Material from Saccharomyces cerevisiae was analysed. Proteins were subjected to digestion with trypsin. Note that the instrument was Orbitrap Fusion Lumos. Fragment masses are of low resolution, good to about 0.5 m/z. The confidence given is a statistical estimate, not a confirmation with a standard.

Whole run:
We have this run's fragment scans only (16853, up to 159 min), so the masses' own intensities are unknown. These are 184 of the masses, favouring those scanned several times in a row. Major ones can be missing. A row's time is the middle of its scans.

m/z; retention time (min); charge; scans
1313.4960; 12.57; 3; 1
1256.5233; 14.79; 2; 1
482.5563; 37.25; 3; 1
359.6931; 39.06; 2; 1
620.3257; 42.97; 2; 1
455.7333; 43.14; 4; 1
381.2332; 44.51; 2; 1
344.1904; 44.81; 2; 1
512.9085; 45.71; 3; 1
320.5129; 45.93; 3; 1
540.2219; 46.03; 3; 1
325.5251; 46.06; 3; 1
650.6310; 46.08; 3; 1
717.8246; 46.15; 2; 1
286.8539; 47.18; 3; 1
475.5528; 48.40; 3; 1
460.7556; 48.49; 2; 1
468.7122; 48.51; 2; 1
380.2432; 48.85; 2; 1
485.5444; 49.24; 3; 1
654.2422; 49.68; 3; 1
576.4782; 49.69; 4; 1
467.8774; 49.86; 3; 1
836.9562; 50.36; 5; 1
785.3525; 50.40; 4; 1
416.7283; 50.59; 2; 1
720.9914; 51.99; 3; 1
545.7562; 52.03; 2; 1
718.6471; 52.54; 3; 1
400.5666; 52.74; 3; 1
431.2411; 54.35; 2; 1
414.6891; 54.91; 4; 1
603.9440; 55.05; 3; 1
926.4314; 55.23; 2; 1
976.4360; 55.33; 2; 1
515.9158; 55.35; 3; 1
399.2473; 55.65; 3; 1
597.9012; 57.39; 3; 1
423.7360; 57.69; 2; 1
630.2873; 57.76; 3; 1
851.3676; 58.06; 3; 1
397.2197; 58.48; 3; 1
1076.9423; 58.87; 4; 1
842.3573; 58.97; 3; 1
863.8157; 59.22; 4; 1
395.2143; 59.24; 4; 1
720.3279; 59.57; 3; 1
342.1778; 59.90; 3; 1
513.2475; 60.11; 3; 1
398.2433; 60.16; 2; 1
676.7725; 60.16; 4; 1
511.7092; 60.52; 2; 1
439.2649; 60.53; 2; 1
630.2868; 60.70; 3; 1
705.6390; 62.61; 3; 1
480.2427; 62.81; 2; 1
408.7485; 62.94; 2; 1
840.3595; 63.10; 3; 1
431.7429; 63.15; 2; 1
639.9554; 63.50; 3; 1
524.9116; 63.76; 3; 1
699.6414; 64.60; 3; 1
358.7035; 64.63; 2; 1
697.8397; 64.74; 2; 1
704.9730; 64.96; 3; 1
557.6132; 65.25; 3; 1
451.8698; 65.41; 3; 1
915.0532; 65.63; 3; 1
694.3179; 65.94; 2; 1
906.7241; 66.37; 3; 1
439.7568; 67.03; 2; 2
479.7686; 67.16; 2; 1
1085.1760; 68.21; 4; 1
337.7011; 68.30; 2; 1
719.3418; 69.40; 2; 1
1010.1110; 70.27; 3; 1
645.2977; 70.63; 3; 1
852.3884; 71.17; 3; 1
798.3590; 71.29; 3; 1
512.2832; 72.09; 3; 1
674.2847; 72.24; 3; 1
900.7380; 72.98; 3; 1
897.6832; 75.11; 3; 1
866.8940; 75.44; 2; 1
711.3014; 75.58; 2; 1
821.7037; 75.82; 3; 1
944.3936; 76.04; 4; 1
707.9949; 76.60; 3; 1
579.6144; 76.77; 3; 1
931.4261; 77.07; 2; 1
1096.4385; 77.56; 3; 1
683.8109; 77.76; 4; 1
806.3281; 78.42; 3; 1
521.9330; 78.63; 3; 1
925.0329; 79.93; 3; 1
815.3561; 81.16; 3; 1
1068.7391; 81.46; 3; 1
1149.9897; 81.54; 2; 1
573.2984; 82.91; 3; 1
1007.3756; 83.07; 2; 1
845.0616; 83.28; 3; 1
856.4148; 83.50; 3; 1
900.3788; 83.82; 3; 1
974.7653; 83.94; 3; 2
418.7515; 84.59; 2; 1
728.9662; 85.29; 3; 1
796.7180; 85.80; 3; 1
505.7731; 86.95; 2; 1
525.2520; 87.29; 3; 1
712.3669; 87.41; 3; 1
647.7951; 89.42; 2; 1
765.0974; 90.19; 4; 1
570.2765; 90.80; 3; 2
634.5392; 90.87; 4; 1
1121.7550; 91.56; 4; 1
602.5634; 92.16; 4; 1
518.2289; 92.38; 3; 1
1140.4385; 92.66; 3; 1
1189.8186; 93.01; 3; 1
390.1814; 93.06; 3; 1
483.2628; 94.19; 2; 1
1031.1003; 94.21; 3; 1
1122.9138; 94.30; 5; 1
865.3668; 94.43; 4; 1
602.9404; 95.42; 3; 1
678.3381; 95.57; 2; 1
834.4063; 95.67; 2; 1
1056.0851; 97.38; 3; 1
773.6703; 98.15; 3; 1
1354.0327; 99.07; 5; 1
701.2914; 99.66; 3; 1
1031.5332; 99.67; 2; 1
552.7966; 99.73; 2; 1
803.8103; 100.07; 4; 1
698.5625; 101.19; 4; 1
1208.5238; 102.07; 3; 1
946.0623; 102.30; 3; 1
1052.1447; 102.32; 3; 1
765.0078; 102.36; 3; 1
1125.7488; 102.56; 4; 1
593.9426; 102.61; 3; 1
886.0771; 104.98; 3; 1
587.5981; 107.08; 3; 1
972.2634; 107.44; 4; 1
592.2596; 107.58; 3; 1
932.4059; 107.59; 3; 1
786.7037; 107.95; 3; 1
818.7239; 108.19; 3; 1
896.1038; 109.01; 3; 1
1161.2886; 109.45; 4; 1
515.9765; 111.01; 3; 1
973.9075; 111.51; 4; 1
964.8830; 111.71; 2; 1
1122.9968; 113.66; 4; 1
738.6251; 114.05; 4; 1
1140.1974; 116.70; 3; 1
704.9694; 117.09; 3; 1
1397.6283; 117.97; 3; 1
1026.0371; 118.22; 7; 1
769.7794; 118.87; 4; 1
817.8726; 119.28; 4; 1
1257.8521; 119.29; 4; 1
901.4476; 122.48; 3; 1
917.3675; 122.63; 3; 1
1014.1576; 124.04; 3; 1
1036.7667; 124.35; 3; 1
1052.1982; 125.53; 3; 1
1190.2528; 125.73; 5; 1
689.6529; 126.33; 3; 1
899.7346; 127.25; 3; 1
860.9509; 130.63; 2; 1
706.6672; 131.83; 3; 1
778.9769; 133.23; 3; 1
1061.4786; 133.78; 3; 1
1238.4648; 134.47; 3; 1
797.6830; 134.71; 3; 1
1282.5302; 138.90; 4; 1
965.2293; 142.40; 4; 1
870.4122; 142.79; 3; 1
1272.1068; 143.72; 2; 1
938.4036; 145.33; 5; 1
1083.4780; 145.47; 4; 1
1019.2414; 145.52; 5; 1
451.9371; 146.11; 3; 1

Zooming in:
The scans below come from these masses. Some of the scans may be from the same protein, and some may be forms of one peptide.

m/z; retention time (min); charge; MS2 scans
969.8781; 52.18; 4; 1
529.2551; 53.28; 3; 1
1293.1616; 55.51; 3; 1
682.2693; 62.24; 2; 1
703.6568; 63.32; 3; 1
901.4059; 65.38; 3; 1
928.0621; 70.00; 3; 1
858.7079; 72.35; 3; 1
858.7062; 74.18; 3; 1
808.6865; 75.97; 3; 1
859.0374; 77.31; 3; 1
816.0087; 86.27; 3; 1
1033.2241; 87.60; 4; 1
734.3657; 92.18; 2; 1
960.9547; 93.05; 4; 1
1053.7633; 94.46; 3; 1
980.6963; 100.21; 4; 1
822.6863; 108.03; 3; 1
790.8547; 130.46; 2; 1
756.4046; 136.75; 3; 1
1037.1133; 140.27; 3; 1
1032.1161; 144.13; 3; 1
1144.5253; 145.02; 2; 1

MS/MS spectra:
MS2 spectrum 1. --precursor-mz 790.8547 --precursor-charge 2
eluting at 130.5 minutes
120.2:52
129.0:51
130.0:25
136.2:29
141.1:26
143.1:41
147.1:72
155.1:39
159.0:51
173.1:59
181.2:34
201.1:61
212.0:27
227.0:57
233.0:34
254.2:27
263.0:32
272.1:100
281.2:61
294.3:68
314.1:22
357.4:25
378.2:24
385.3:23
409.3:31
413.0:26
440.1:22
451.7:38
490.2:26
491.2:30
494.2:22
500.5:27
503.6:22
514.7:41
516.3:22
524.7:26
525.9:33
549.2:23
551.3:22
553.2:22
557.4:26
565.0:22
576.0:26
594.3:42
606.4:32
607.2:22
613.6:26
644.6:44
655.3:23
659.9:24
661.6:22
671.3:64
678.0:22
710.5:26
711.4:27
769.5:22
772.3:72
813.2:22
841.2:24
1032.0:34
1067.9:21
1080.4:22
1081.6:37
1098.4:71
Putative IDs:
  TGLLES(ph)QTFDDFK [fairly high, 95%]
Explained peaks:
- 147.1: y1
- 294.3: y2
- 409.3: y3
- 671.3: y5
- 772.3: y6
- 655.3: y10++
- 159.0: b2
- 272.1: b3
- 385.3: b4
- 129.0: y1-H2O
- 1098.4: y9-H3PO4
- 606.4: y10-H3PO4++
- 141.1: b2-H2O
- 254.2: b3-H2O
- 120.2: F immonium

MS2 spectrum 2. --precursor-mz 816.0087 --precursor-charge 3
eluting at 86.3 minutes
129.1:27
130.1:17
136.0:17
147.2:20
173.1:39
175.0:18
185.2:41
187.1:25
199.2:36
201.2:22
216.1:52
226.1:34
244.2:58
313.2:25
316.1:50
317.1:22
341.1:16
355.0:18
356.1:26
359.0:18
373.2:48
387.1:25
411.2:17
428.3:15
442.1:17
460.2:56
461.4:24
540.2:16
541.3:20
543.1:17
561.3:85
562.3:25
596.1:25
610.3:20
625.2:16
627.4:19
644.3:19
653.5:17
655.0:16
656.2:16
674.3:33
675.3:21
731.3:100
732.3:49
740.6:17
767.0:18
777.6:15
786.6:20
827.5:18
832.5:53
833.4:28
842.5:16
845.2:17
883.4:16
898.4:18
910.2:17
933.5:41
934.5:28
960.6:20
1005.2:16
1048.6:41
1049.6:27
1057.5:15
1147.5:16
Putative IDs:
  NESNDAEVS(ph)ENEDTTGLTSPTR [medium, 80%]
  NES(ph)NDAEVSENEDTTGLTSPTR [very low, 20%]
The site of the modification is ambiguous.
Explained peaks (best match):
- 175.0: y1
- 373.2: y3
- 460.2: y4
- 561.3: y5
- 674.3: y6
- 731.3: y7
- 832.5: y8
- 933.5: y9
- 1048.6: y10
- 244.2: b2
- 356.1: y3-NH3
- 226.1: b2-H2O
- 313.2: b3-H2O
- 1057.5: b10-H3PO4
- 216.1: a2
- 543.1: b5-NH3 or y5-H2O
- 562.3: y5 13C
- 732.3: y7 13C
- 833.4: y8 13C
- 934.5: y9 13C
- 1049.6: y10 13C

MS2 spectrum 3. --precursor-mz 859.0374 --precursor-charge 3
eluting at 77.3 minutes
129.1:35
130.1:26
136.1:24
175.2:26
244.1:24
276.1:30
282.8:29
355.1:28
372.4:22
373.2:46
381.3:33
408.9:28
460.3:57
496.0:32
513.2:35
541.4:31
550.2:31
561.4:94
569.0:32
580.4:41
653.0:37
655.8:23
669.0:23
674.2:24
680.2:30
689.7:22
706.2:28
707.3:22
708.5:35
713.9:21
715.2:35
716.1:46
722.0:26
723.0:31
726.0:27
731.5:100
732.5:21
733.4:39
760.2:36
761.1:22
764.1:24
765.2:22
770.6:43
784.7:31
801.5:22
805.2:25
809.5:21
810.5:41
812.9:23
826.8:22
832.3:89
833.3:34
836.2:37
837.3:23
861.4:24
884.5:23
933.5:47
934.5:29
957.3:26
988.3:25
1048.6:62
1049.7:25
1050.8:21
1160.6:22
Putative IDs:
  KN(deam)ES(ph)NDAEVSENEDTTGLTSPTR [low, 40%]
  KNES(ph)N(deam)DAEVSENEDTTGLTSPTR [very low, 25%]
  KNES(ph)NDAEVSEN(deam)EDTTGLTSPTR [very low, 20%]
  KNES(ph)NDAEVSENEDTTGLTSPTR with an M+1 precursor [very low, 5%]
The extra dalton could be deamidation or an isotope peak.
Explained peaks (best match):
- 175.2: y1
- 276.1: y2
- 460.3: y4
- 561.4: y5
- 731.5: y7
- 933.5: y9
- 1048.6: y10
- 244.1: b2
- 1160.6: y11-NH3
- 812.9: b14-H2O++
- 373.2: b3 or y3
- 826.8: precursor-H3PO4+++
- 732.5: y7 13C
- 934.5: y9 13C
- 1049.7: y10 13C

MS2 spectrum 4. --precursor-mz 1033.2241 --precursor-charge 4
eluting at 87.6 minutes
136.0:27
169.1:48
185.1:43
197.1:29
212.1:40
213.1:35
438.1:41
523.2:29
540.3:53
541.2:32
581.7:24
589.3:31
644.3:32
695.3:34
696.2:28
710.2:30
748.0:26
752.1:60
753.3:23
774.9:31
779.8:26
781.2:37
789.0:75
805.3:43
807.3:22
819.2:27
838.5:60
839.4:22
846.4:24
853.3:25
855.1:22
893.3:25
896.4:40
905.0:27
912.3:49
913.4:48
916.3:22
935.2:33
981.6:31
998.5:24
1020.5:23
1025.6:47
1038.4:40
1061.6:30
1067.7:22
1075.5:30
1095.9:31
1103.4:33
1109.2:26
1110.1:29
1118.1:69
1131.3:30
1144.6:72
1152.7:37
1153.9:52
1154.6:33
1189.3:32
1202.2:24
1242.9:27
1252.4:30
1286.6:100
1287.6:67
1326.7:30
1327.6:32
Putative IDs:
  LNSEGRPVGDATELHVGGNGDGTAPVNNDPNYC(cam)GPC(cam)YGAK [fairly high, 90%]
Explained peaks:
- 438.1: y4
- 695.3: y6
- 752.1: y7
- 912.3: y8
- 1075.5: y9
- 1189.3: y10
- 1286.6: y11
- 853.3: b8
- 1025.6: b10
- 1326.7: b13
- 789.0: b15++
- 838.5: b16++
- 1038.4: b21++
- 893.3: b9-NH3
- 136.0: Y immonium
- 753.3: y7 13C
- 1287.6: y11 13C

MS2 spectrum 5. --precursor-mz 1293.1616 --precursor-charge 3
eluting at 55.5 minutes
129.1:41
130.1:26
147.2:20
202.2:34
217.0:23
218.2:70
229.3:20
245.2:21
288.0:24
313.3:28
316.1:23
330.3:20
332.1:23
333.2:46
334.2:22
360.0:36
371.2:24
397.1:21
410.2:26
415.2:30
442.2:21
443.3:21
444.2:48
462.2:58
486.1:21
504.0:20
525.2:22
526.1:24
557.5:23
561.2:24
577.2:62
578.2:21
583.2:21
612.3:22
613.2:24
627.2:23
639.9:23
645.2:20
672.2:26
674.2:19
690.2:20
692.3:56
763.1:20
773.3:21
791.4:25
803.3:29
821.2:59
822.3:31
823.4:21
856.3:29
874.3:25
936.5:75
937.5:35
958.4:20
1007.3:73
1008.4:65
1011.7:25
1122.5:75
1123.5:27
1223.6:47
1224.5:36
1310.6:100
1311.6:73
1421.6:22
Putative IDs:
  GN(deam)GESDETTTDNNNSGNSNSNSNQQSTDADEDDEDAK [medium, 75%]
Explained peaks:
- 147.2: y1
- 218.2: y2
- 333.2: y3
- 462.2: y4
- 577.2: y5
- 692.3: y6
- 821.2: y7
- 936.5: y8
- 1007.3: y9
- 1122.5: y10
- 1223.6: y11
- 1310.6: y12
- 561.2: b6
- 690.2: b7
- 791.4: b8
- 129.1: y1-H2O
- 316.1: y3-NH3
- 674.2: y6-H2O
- 803.3: y7-H2O
- 1421.6: y13-NH3
- 672.2: b7-H2O
- 773.3: b8-H2O
- 874.3: b9-H2O
- 202.2: a3
- 578.2: y5 13C
- 822.3: y7 13C
- 937.5: y8 13C
- 1123.5: y10 13C
- 1224.5: y11 13C
- 1311.6: y12 13C

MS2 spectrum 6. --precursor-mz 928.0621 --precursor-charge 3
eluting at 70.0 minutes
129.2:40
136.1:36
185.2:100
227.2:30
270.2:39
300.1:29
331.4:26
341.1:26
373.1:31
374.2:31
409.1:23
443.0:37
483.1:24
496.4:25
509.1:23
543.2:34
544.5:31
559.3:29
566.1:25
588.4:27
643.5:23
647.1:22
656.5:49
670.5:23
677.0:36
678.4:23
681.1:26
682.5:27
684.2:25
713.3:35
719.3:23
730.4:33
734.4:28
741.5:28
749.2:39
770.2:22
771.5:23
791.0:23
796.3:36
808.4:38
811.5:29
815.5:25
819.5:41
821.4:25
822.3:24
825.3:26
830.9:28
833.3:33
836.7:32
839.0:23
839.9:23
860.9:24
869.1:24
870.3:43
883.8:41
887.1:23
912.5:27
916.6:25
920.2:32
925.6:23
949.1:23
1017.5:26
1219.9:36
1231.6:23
Putative IDs:
  KKNESNDAEVSENEDT(ph)TGLTS(ph)PTR [low, 50%]
  KKNESNDAEVS(ph)ENEDTTGLTS(ph)PTR [very low, 20%]
  KKNESNDAEVSENEDTT(ph)GLTS(ph)PTR [very low, 10%]
  KKNESNDAEVSENEDT(ph)TGLT(ph)SPTR [very low, 10%]
The site of the modification is ambiguous.
Explained peaks (best match):
- 373.1: y3
- 811.5: y7
- 912.5: y8
- 791.0: y13++
- 883.8: y15++
- 129.2: b2++
- 409.1: b7++
- 509.1: b9++
- 870.3: b23+++
- 543.2: y5-H3PO4
- 656.5: y6-H3PO4
- 713.3: y7-H3PO4
- 887.1: b16-H3PO4++

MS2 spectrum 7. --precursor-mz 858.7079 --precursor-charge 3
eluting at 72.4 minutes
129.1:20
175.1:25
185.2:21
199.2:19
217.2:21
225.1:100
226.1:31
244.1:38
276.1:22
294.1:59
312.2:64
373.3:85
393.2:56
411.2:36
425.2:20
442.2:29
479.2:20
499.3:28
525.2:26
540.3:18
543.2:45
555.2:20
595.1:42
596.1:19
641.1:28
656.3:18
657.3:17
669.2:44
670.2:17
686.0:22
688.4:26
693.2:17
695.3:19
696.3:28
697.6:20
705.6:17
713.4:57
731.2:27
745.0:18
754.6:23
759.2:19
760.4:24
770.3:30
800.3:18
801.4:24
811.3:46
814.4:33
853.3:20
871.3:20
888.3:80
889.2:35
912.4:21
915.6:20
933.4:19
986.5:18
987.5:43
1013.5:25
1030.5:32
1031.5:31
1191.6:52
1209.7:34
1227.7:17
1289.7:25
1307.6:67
Putative IDs:
  KNESNDAEVSENEDTTGLTS(ph)PTR [high, 98%]
Explained peaks:
- 175.1: y1
- 276.1: y2
- 373.3: y3
- 540.3: y4
- 641.1: y5
- 811.3: y7
- 912.4: y8
- 1013.5: y9
- 688.4: b6
- 759.2: b7
- 888.3: b8
- 987.5: b9
- 543.2: y5-H3PO4
- 656.3: y6-H3PO4
- 713.4: y7-H3PO4
- 814.4: y8-H3PO4
- 915.6: y9-H3PO4
- 1030.5: y10-H3PO4
- 225.1: b2-H2O
- 555.2: b5-H2O
- 871.3: b8-NH3
- 1191.6: b22-H2O++
- 442.2: y4-H3PO4 or b4-NH3
- 889.2: b8 13C

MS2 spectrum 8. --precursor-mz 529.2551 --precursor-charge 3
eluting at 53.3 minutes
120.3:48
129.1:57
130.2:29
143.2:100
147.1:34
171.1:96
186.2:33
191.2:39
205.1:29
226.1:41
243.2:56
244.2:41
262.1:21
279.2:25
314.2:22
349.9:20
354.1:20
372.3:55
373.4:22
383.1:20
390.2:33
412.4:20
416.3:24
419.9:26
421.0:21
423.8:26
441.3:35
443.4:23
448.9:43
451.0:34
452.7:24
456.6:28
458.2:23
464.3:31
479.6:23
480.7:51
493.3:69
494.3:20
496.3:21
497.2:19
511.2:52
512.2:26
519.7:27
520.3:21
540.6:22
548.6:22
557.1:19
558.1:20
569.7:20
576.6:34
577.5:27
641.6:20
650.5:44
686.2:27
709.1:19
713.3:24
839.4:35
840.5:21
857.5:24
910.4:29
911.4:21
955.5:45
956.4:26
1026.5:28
Putative IDs:
  VAFGGQAGGQSSS(ph)PKK [fairly high, 85%]
  VAFGGQAGGQSS(ph)SPKK [very low, 5%]
  VAFGGQAGGQS(ph)SSPKK [very low, 5%]
The site of the modification is ambiguous.
Explained peaks (best match):
- 147.1: y1
- 372.3: y3
- 713.3: y6
- 955.5: y9
- 1026.5: y10
- 423.8: y13+++
- 171.1: b2
- 480.7: b11++
- 129.1: y1-H2O
- 441.3: y4-H3PO4
- 857.5: y9-H3PO4
- 143.2: a2
- 120.3: F immonium
- 956.4: y9 13C

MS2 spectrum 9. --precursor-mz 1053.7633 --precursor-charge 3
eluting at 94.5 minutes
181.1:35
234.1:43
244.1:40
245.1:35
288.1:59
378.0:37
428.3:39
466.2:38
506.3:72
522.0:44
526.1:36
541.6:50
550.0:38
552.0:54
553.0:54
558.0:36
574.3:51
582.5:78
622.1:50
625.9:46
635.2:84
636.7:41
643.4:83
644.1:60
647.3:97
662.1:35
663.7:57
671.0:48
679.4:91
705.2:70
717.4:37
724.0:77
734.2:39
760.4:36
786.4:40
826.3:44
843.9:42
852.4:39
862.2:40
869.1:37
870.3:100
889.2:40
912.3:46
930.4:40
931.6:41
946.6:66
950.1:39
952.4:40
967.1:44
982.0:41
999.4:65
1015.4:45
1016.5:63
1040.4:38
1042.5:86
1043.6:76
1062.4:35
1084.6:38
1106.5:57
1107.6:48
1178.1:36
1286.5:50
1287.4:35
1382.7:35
Putative IDs: no confident match

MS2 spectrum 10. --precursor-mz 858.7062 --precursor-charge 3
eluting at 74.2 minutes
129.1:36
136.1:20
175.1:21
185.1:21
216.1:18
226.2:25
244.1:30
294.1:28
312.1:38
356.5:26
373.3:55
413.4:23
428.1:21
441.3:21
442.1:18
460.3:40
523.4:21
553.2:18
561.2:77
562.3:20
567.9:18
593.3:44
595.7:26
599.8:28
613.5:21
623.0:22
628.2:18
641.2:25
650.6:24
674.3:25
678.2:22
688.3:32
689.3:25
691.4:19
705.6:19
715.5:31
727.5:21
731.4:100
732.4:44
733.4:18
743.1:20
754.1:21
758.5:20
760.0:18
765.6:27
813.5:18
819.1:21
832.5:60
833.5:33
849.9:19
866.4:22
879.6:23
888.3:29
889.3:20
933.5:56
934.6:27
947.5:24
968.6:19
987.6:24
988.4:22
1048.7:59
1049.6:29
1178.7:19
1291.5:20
Same precursor as scan 7, but 2 min later. A modification may sit on another residue here, which would move the fragments between the two sites. The peaks in common include that scan's b6, b8, y1 and y3.
Putative IDs:
  KNESNDAEVS(ph)ENEDTTGLTSPTR [fairly high, 95%]
Explained peaks:
- 175.1: y1
- 373.3: y3
- 460.3: y4
- 561.2: y5
- 674.3: y6
- 731.4: y7
- 832.5: y8
- 933.5: y9
- 1048.7: y10
- 1291.5: y12
- 688.3: b6
- 888.3: b8
- 226.2: b2-NH3
- 593.3: b11-H3PO4++
- 650.6: b12-H3PO4++
- 562.3: y5 13C
- 732.4: y7 13C
- 833.5: y8 13C
- 889.3: b8 13C
- 934.6: y9 13C
- 1049.6: y10 13C

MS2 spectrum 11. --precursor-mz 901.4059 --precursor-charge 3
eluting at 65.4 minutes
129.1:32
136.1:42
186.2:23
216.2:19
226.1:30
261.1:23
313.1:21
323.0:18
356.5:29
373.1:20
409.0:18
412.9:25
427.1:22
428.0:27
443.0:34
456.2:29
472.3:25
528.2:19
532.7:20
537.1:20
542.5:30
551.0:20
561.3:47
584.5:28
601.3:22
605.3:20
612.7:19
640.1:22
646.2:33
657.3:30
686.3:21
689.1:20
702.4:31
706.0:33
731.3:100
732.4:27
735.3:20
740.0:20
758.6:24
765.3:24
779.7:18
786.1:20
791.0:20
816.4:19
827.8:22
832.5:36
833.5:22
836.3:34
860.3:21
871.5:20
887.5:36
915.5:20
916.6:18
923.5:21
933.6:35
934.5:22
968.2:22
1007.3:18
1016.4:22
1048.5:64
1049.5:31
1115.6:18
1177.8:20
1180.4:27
Against scan 7, the neutral mass is about 128.09 Da heavier. Moved by the same mass: that scan's b6 to 816.4 (b7 here), b7 to 887.5 (b8 here), b8 to 1016.4 (b9 here), b9 to 1115.6 (b10 here).
Putative IDs:
  KKNESNDAEVS(ph)ENEDTTGLTSPTR [high, 99%]
Explained peaks:
- 561.3: y5
- 731.3: y7
- 832.5: y8
- 933.6: y9
- 1048.5: y10
- 646.2: y12++
- 129.1: b2++
- 186.2: b3++
- 816.4: b7
- 409.0: b7++
- 887.5: b8
- 1016.4: b9
- 1115.6: b10
- 827.8: b14++
- 915.5: y9-H2O
- 836.3: b15-H3PO4++
- 472.3: a4
- 732.4: y7 13C
- 833.5: y8 13C
- 934.5: y9 13C
- 1049.5: y10 13C

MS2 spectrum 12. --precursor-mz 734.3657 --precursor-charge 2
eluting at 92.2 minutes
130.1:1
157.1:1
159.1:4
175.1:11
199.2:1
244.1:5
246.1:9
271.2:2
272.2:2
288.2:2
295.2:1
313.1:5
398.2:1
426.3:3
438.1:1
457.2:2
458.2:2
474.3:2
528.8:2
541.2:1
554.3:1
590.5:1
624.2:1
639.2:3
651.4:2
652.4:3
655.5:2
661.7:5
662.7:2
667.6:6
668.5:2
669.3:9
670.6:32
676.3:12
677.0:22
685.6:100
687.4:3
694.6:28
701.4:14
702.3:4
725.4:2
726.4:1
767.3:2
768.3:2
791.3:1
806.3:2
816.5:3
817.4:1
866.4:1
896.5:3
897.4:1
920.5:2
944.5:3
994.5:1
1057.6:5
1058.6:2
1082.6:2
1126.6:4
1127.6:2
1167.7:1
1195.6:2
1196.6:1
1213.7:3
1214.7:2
Putative IDs:
  RSS(ph)IQDVQWIR [fairly high, 90%]
  RS(ph)SIQDVQWIR [very low, 5%]
The site of the modification is ambiguous.
Explained peaks (best match):
- 175.1: y1
- 288.2: y2
- 474.3: y3
- 701.4: y5
- 816.5: y6
- 944.5: y7
- 1057.6: y8
- 244.1: b2
- 652.4: b5
- 767.3: b6
- 866.4: b7
- 994.5: b8
- 1126.6: y9-H3PO4
- 1213.7: y10-H3PO4
- 313.1: b3-H3PO4
- 426.3: b4-H3PO4
- 554.3: b5-H3PO4
- 669.3: b6-H3PO4
- 768.3: b7-H3PO4
- 896.5: b8-H3PO4
- 1082.6: b9-H3PO4
- 1195.6: b10-H3PO4
- 685.6: precursor-H3PO4++
- 159.1: W immonium
- 702.3: y5 13C
- 817.4: y6 13C
- 897.4: b8-H3PO4 13C
- 1058.6: y8 13C
- 1127.6: y9-H3PO4 13C
- 1196.6: b10-H3PO4 13C
- 1214.7: y10-H3PO4 13C

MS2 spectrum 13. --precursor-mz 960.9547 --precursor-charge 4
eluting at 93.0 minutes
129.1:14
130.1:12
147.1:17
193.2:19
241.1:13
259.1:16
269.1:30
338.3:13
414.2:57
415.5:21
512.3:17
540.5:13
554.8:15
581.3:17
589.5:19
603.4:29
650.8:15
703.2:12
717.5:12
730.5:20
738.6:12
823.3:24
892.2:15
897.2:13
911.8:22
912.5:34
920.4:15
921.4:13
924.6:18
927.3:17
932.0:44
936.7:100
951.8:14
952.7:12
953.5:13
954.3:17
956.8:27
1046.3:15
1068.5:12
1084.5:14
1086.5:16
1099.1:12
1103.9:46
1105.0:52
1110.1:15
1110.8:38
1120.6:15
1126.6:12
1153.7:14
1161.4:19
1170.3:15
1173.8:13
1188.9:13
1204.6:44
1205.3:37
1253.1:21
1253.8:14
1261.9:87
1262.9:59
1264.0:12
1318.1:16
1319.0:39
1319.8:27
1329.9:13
Putative IDs:
  SRST(ph)PSSGNNHIDSLSVDRENGVNATQINEELYR with an M+1 precursor [low, 45%]
  SRS(ph)TPSSGNNHIDSLSVDRENGVNATQINEELYR with an M+1 precursor [very low, 25%]
  S(ph)RSTPSSGNNHIDSLSVDRENGVNATQINEELYR with an M+1 precursor [very low, 15%]
The site of the modification is ambiguous.
Explained peaks (best match):
- 338.3: y2
- 953.5: y16++
- 1103.9: y19++
- 1204.6: y21++
- 1261.9: y22++
- 1318.1: y23++
- 512.3: b4
- 954.3: b9
- 1068.5: b10
- 603.4: b11++
- 717.5: b13++
- 1046.3: b19++
- 1110.8: b20++
- 414.2: b4-H3PO4
- 1253.8: b24-H3PO4++
- 581.3: a5
- 823.3: y6 or b8-NH3

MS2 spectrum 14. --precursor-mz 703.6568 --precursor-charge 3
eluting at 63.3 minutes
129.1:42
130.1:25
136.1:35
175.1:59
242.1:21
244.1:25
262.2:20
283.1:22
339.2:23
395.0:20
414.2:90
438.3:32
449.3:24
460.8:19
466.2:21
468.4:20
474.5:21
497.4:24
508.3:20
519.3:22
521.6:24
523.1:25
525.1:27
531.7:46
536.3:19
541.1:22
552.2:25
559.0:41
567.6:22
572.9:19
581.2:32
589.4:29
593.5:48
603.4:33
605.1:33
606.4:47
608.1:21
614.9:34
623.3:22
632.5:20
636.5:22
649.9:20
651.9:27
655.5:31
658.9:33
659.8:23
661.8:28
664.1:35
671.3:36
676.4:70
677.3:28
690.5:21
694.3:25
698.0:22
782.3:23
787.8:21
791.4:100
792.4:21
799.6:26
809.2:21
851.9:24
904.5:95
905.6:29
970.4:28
Putative IDs:
  SRST(ph)PSSGNNHIDSLSVDR [low, 60%]
  SRS(ph)TPSSGNNHIDSLSVDR [very low, 20%]
  SRSTPSS(ph)GNNHIDSLSVDR [very low, 5%]
  S(ph)RSTPSSGNNHIDSLSVDR [very low, 5%]
The site of the modification is ambiguous.
Explained peaks (best match):
- 175.1: y1
- 589.4: y5
- 676.4: y6
- 791.4: y7
- 904.5: y8
- 521.6: y9++
- 664.1: y12++
- 799.6: y15++
- 244.1: b2
- 603.4: b11++
- 414.2: b4-H3PO4
- 851.9: b16-H2O++
- 671.3: precursor-H3PO4+++
- 677.3: y6 13C
- 792.4: y7 13C
- 905.6: y8 13C

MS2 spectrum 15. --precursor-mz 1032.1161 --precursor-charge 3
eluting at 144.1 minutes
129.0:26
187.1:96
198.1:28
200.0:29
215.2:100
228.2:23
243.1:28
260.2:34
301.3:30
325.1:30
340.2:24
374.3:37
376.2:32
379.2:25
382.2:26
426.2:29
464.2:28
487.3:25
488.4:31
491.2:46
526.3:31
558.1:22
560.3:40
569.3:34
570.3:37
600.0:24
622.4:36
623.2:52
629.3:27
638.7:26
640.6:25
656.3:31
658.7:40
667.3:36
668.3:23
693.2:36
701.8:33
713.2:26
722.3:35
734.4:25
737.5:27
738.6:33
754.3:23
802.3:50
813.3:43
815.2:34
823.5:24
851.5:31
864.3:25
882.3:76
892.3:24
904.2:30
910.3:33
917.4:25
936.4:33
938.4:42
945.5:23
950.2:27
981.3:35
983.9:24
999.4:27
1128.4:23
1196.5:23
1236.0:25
Putative IDs:
  DVMGGGASNFNNM(ox)MLENSDLS(ph)PNDLNLK with an M+1 precursor [medium, 80%]
  DVMGGGASNFNNM(ox)MLENS(ph)DLSPNDLNLK with an M+1 precursor [very low, 10%]
The site of the modification is ambiguous.
Explained peaks (best match):
- 260.2: y2
- 374.3: y3
- 487.3: y4
- 813.3: y7
- 892.3: y15++
- 215.2: b2
- 936.4: b10
- 129.0: y1-H2O
- 243.1: y2-NH3
- 570.3: b7-H2O
- 187.1: a2
- 999.4: precursor-H3PO4+++

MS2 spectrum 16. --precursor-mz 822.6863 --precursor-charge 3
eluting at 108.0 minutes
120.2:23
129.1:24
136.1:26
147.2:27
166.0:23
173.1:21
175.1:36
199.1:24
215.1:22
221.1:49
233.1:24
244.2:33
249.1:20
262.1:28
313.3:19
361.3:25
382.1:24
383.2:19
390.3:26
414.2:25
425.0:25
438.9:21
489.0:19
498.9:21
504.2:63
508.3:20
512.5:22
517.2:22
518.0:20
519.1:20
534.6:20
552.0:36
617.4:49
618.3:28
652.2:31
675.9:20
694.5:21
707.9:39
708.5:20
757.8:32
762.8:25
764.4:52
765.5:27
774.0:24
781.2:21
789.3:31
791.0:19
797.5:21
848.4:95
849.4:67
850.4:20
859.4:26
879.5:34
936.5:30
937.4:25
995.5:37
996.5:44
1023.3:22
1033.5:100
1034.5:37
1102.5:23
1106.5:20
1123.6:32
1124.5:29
Putative IDs:
  SSFSGASSNEPTNS(ph)PGDFLNQSR [medium, 70%]
  SSFSGASSNEPT(ph)NSPGDFLNQSR [very low, 10%]
  S(ph)SFSGASSNEPTNSPGDFLNQSR [very low, 5%]
  SS(ph)FSGASSNEPTNSPGDFLNQSR [very low, 5%]
The site of the modification is ambiguous.
Explained peaks (best match):
- 262.1: y2
- 390.3: y3
- 504.2: y4
- 617.4: y5
- 764.4: y6
- 879.5: y7
- 936.5: y8
- 1033.5: y9
- 244.2: y2-H2O
- 1102.5: y10-H3PO4
- 552.0: y10-H3PO4++
- 147.2: a2
- 175.1: y1 or b2
- 707.9: y13-H3PO4++ or y12++
- 120.2: F immonium
- 765.5: y6 13C
- 1034.5: y9 13C

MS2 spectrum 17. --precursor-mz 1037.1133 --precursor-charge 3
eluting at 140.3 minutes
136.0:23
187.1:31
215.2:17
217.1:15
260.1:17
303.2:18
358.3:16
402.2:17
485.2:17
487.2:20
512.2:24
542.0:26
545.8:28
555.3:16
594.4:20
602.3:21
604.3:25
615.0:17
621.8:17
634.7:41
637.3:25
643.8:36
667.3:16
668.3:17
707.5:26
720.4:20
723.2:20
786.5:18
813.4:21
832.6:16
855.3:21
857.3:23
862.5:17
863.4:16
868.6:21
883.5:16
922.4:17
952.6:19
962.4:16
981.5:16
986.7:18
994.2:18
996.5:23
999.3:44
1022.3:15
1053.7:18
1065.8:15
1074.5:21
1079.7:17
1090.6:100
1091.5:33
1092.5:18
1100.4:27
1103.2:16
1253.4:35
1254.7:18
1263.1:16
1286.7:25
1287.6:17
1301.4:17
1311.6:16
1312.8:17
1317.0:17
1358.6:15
Putative IDs:
  DVM(ox)GGGASNFNNMM(ox)LENSDLS(ph)PNDLNLK [low, 50%]
  DVM(ox)GGGASNFNNM(ox)MLENSDLS(ph)PNDLNLK [very low, 30%]
  DVM(ox)GGGASNFNNMM(ox)LENS(ph)DLSPNDLNLK [very low, 5%]
The site of the modification is ambiguous.
Explained peaks (best match):
- 260.1: y2
- 487.2: y4
- 602.3: y5
- 813.4: y7
- 1022.3: y17++
- 1079.7: y18++
- 1253.4: y21++
- 215.2: b2
- 604.3: b7
- 786.5: b15++
- 1065.8: b20++
- 1254.7: b23++
- 962.4: y8-H2O
- 1263.1: b24-H3PO4++
- 187.1: a2
- 1311.6: y12-H3PO4 or b13

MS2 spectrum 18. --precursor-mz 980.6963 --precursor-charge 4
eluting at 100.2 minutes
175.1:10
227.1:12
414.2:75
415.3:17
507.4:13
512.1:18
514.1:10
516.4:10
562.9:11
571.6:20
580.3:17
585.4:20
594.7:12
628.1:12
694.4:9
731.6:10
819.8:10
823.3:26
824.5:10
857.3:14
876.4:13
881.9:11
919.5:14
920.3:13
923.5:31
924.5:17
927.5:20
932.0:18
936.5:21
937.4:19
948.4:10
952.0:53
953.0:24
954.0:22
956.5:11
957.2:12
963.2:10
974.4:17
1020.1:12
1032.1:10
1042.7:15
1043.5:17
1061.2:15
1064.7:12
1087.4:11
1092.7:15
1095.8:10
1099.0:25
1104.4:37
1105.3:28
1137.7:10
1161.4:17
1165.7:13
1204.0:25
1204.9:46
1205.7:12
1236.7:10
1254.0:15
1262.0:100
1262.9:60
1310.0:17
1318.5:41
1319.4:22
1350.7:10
Putative IDs:
  SRST(ph)PS(ph)SGNNHIDSLSVDRENGVNATQINEELYR [very low, 30%]
  SRST(ph)PSS(ph)GNNHIDSLSVDRENGVNATQINEELYR [very low, 25%]
  SRS(ph)TPS(ph)SGNNHIDSLSVDRENGVNATQINEELYR [very low, 15%]
  SRS(ph)TPSS(ph)GNNHIDSLSVDRENGVNATQINEELYR [very low, 10%]
The site of the modification is ambiguous.
Explained peaks (best match):
- 175.1: y1
- 580.3: y4
- 823.3: y6
- 936.5: y7
- 1064.7: y8
- 1165.7: y9
- 1350.7: y11
- 1104.4: y19++
- 1204.0: y21++
- 1262.0: y22++
- 1318.5: y23++
- 1020.1: y27+++
- 512.1: b4
- 920.3: b8
- 227.1: b2-NH3
- 414.2: b4-H3PO4
- 857.3: b15++ or b23+++
- 1236.7: b23-H3PO4++ or y10
- 956.5: precursor-H3PO4++++
- 415.3: b4-H3PO4 13C

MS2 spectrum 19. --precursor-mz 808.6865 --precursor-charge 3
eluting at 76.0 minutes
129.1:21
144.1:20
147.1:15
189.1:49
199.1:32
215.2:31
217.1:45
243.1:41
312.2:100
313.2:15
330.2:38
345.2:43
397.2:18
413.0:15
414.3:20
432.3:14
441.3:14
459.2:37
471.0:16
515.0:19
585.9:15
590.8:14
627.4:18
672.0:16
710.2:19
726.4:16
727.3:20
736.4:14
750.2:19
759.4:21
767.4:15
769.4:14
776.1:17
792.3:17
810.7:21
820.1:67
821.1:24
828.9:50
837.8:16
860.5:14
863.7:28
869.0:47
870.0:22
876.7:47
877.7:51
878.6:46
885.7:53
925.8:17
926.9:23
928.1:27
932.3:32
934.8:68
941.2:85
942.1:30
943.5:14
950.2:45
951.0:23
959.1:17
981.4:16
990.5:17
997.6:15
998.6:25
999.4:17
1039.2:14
Putative IDs: not identified

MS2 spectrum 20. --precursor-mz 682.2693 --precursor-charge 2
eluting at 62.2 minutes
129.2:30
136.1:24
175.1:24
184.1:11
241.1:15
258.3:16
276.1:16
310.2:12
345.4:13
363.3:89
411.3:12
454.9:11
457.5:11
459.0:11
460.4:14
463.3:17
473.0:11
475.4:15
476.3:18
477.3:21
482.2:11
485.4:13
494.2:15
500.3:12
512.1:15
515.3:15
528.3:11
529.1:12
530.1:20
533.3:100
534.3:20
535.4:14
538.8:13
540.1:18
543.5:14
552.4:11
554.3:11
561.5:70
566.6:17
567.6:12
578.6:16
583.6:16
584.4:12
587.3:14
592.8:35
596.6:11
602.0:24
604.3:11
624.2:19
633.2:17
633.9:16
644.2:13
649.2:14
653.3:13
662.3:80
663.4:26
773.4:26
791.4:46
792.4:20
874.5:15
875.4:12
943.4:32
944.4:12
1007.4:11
Putative IDs:
  GSNS(ph)M(ox)EEGLSTR [fairly high, 90%]
  GS(ph)NSM(ox)EEGLSTR [very low, 10%]
The site of the modification is ambiguous.
Explained peaks (best match):
- 175.1: y1
- 276.1: y2
- 363.3: y3
- 476.3: y4
- 533.3: y5
- 662.3: y6
- 791.4: y7
- 515.3: y5-H2O
- 773.4: y7-H2O
- 1007.4: y9-H3PO4
- 561.5: y10-H3PO4++
- 241.1: b3-H2O
- 534.3: y5 13C
- 663.4: y6 13C
- 792.4: y7 13C

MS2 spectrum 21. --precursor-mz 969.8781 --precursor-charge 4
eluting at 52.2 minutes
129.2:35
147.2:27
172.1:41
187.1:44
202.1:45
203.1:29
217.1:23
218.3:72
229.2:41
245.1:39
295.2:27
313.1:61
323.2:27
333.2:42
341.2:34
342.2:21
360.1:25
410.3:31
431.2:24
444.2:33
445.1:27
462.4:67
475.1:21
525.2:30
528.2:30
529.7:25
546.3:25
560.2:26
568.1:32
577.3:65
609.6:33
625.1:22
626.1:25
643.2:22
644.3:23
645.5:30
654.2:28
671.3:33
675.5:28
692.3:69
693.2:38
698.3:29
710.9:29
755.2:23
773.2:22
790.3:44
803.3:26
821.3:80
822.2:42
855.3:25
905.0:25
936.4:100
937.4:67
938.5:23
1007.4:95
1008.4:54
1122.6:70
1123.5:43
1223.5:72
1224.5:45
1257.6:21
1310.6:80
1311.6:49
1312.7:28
Putative IDs:
  GNGESDETTTDNNNSGNSNSNSNQQSTDADEDDEDAK [fairly high, 90%]
Explained peaks:
- 147.2: y1
- 218.3: y2
- 333.2: y3
- 462.4: y4
- 577.3: y5
- 692.3: y6
- 821.3: y7
- 936.4: y8
- 1007.4: y9
- 1122.6: y10
- 1223.5: y11
- 1310.6: y12
- 172.1: b2
- 229.2: b3
- 560.2: b6
- 790.3: b8
- 129.2: y1-H2O
- 803.3: y7-H2O
- 671.3: b7-H2O
- 773.2: b8-NH3
- 693.2: y6 13C
- 822.2: y7 13C
- 937.4: y8 13C
- 1008.4: y9 13C
- 1123.5: y10 13C
- 1224.5: y11 13C
- 1311.6: y12 13C

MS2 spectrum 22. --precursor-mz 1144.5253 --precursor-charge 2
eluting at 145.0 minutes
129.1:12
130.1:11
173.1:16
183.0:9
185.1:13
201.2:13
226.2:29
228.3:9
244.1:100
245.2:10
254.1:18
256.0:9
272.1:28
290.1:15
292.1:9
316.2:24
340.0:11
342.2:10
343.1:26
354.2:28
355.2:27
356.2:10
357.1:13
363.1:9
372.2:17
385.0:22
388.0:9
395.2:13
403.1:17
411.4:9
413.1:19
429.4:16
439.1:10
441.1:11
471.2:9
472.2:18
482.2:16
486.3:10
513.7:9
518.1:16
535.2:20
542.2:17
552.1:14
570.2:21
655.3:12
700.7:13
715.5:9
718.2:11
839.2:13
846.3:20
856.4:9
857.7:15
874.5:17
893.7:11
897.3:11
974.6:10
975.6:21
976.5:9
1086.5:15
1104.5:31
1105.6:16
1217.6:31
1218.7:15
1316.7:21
Putative IDs:
  DSSLDLNEVIEEES(ph)IYQPK [high, 99%]
Explained peaks:
- 244.1: y2
- 372.2: y3
- 535.2: y4
- 290.1: b3
- 403.1: b4
- 518.1: b5
- 874.5: b8
- 1086.5: b10
- 129.1: y1-H2O
- 226.2: y2-H2O
- 354.2: y3-H2O
- 1104.5: y9-H3PO4
- 1217.6: y10-H3PO4
- 1316.7: y11-H3PO4
- 272.1: b3-H2O
- 385.0: b4-H2O
- 856.4: b8-H2O
- 846.3: a8 or y7-H3PO4
- 1105.6: y9-H3PO4 13C
- 1218.7: y10-H3PO4 13C

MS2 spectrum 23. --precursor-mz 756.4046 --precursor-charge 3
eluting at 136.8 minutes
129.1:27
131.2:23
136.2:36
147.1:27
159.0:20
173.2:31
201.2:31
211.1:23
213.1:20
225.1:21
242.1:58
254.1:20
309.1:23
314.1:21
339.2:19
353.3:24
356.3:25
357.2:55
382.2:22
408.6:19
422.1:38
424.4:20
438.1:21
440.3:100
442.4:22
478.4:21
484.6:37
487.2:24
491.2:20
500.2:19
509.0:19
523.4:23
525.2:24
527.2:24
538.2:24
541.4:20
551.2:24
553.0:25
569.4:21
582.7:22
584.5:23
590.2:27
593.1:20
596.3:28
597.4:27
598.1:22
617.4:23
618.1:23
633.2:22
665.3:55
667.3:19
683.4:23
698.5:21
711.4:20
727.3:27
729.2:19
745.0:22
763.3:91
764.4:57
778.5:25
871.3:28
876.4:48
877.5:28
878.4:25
Putative IDs:
  LQTAMSLGTVTTSVLPQT(ph)PLK with an M+1 precursor [high, 99%]
Explained peaks:
- 147.1: y1
- 357.2: y3
- 538.2: y4
- 763.3: y6
- 876.4: y7
- 242.1: b2
- 129.1: y1-H2O
- 339.2: y3-H2O
- 440.3: y4-H3PO4
- 665.3: y6-H3PO4
- 778.5: y7-H3PO4
- 225.1: b2-NH3
- 527.2: b5-H2O
- 764.4: y6 13C

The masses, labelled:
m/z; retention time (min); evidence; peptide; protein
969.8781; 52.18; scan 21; GNGESDETTTDNNNSGNSNSNSNQQSTDADEDDEDAK; RPT1
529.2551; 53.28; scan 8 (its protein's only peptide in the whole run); VAFGGQAGGQSSS(ph)PKK (site uncertain); ELA1 (rests on one peptide)
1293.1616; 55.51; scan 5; GN(deam)GESDETTTDNNNSGNSNSNSNQQSTDADEDDEDAK (uncertain); RPT1, if the peptide is right
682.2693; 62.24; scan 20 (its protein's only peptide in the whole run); GSNS(ph)M(ox)EEGLSTR (site uncertain); PFF1 (or a close relative) (rests on one peptide)
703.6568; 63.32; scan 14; SRST(ph)PSSGNNHIDSLSVDR (site uncertain); MYO2
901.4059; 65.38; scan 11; KKNESNDAEVS(ph)ENEDTTGLTSPTR; UBP2
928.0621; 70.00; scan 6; KKNESNDAEVSENEDT(ph)TGLTS(ph)PTR (site uncertain); UBP2
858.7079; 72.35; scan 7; KNESNDAEVSENEDTTGLTS(ph)PTR; UBP2
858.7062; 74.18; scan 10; KNESNDAEVS(ph)ENEDTTGLTSPTR; UBP2
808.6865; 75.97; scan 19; unassigned; -
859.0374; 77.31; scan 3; KN(deam)ES(ph)NDAEVSENEDTTGLTSPTR (uncertain); UBP2
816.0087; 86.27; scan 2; NESNDAEVS(ph)ENEDTTGLTSPTR (site uncertain); UBP2
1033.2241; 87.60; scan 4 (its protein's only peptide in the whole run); LNSEGRPVGDATELHVGGNGDGTAPVNNDPNYC(cam)GPC(cam)YGAK; ERV46 (rests on one peptide)
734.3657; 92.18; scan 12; RSS(ph)IQDVQWIR (site uncertain); IDS2
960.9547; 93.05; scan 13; SRST(ph)PSSGNNHIDSLSVDRENGVNATQINEELYR with an M+1 precursor (site uncertain); MYO2
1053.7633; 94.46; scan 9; unassigned; -
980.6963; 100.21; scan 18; SRST(ph)PS(ph)SGNNHIDSLSVDRENGVNATQINEELYR (site uncertain); MYO2
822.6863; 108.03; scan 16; SSFSGASSNEPTNS(ph)PGDFLNQSR (site uncertain); IDS2
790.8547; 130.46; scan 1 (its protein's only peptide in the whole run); TGLLES(ph)QTFDDFK; KCH1 (rests on one peptide)
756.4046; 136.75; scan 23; LQTAMSLGTVTTSVLPQT(ph)PLK with an M+1 precursor; MYO2
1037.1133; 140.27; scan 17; DVM(ox)GGGASNFNNMM(ox)LENSDLS(ph)PNDLNLK (site uncertain); MYO2
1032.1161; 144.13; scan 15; DVMGGGASNFNNM(ox)MLENSDLS(ph)PNDLNLK with an M+1 precursor (site uncertain); MYO2
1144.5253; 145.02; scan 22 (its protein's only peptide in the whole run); DSSLDLNEVIEEES(ph)IYQPK; AVT6 (rests on one peptide)

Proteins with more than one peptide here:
- Scans 2, 3, 6, 7, 10 and 11: 3 peptides of Ubiquitin carboxyl-terminal hydrolase 2 (UBP2, Q01476). These scans cover residues 897-920 of its 1272 residues.
- Scans 12 and 16: 2 peptides of IME2-dependent-signaling protein (IDS2, P46958). These scans cover residues 146-156 and 163-185 of its 469 residues.
- Scans 13, 14, 15, 17, 18 and 23: 4 peptides of Myosin-2 (MYO2, P19524). These scans cover residues 1080-1162 of its 1574 residues.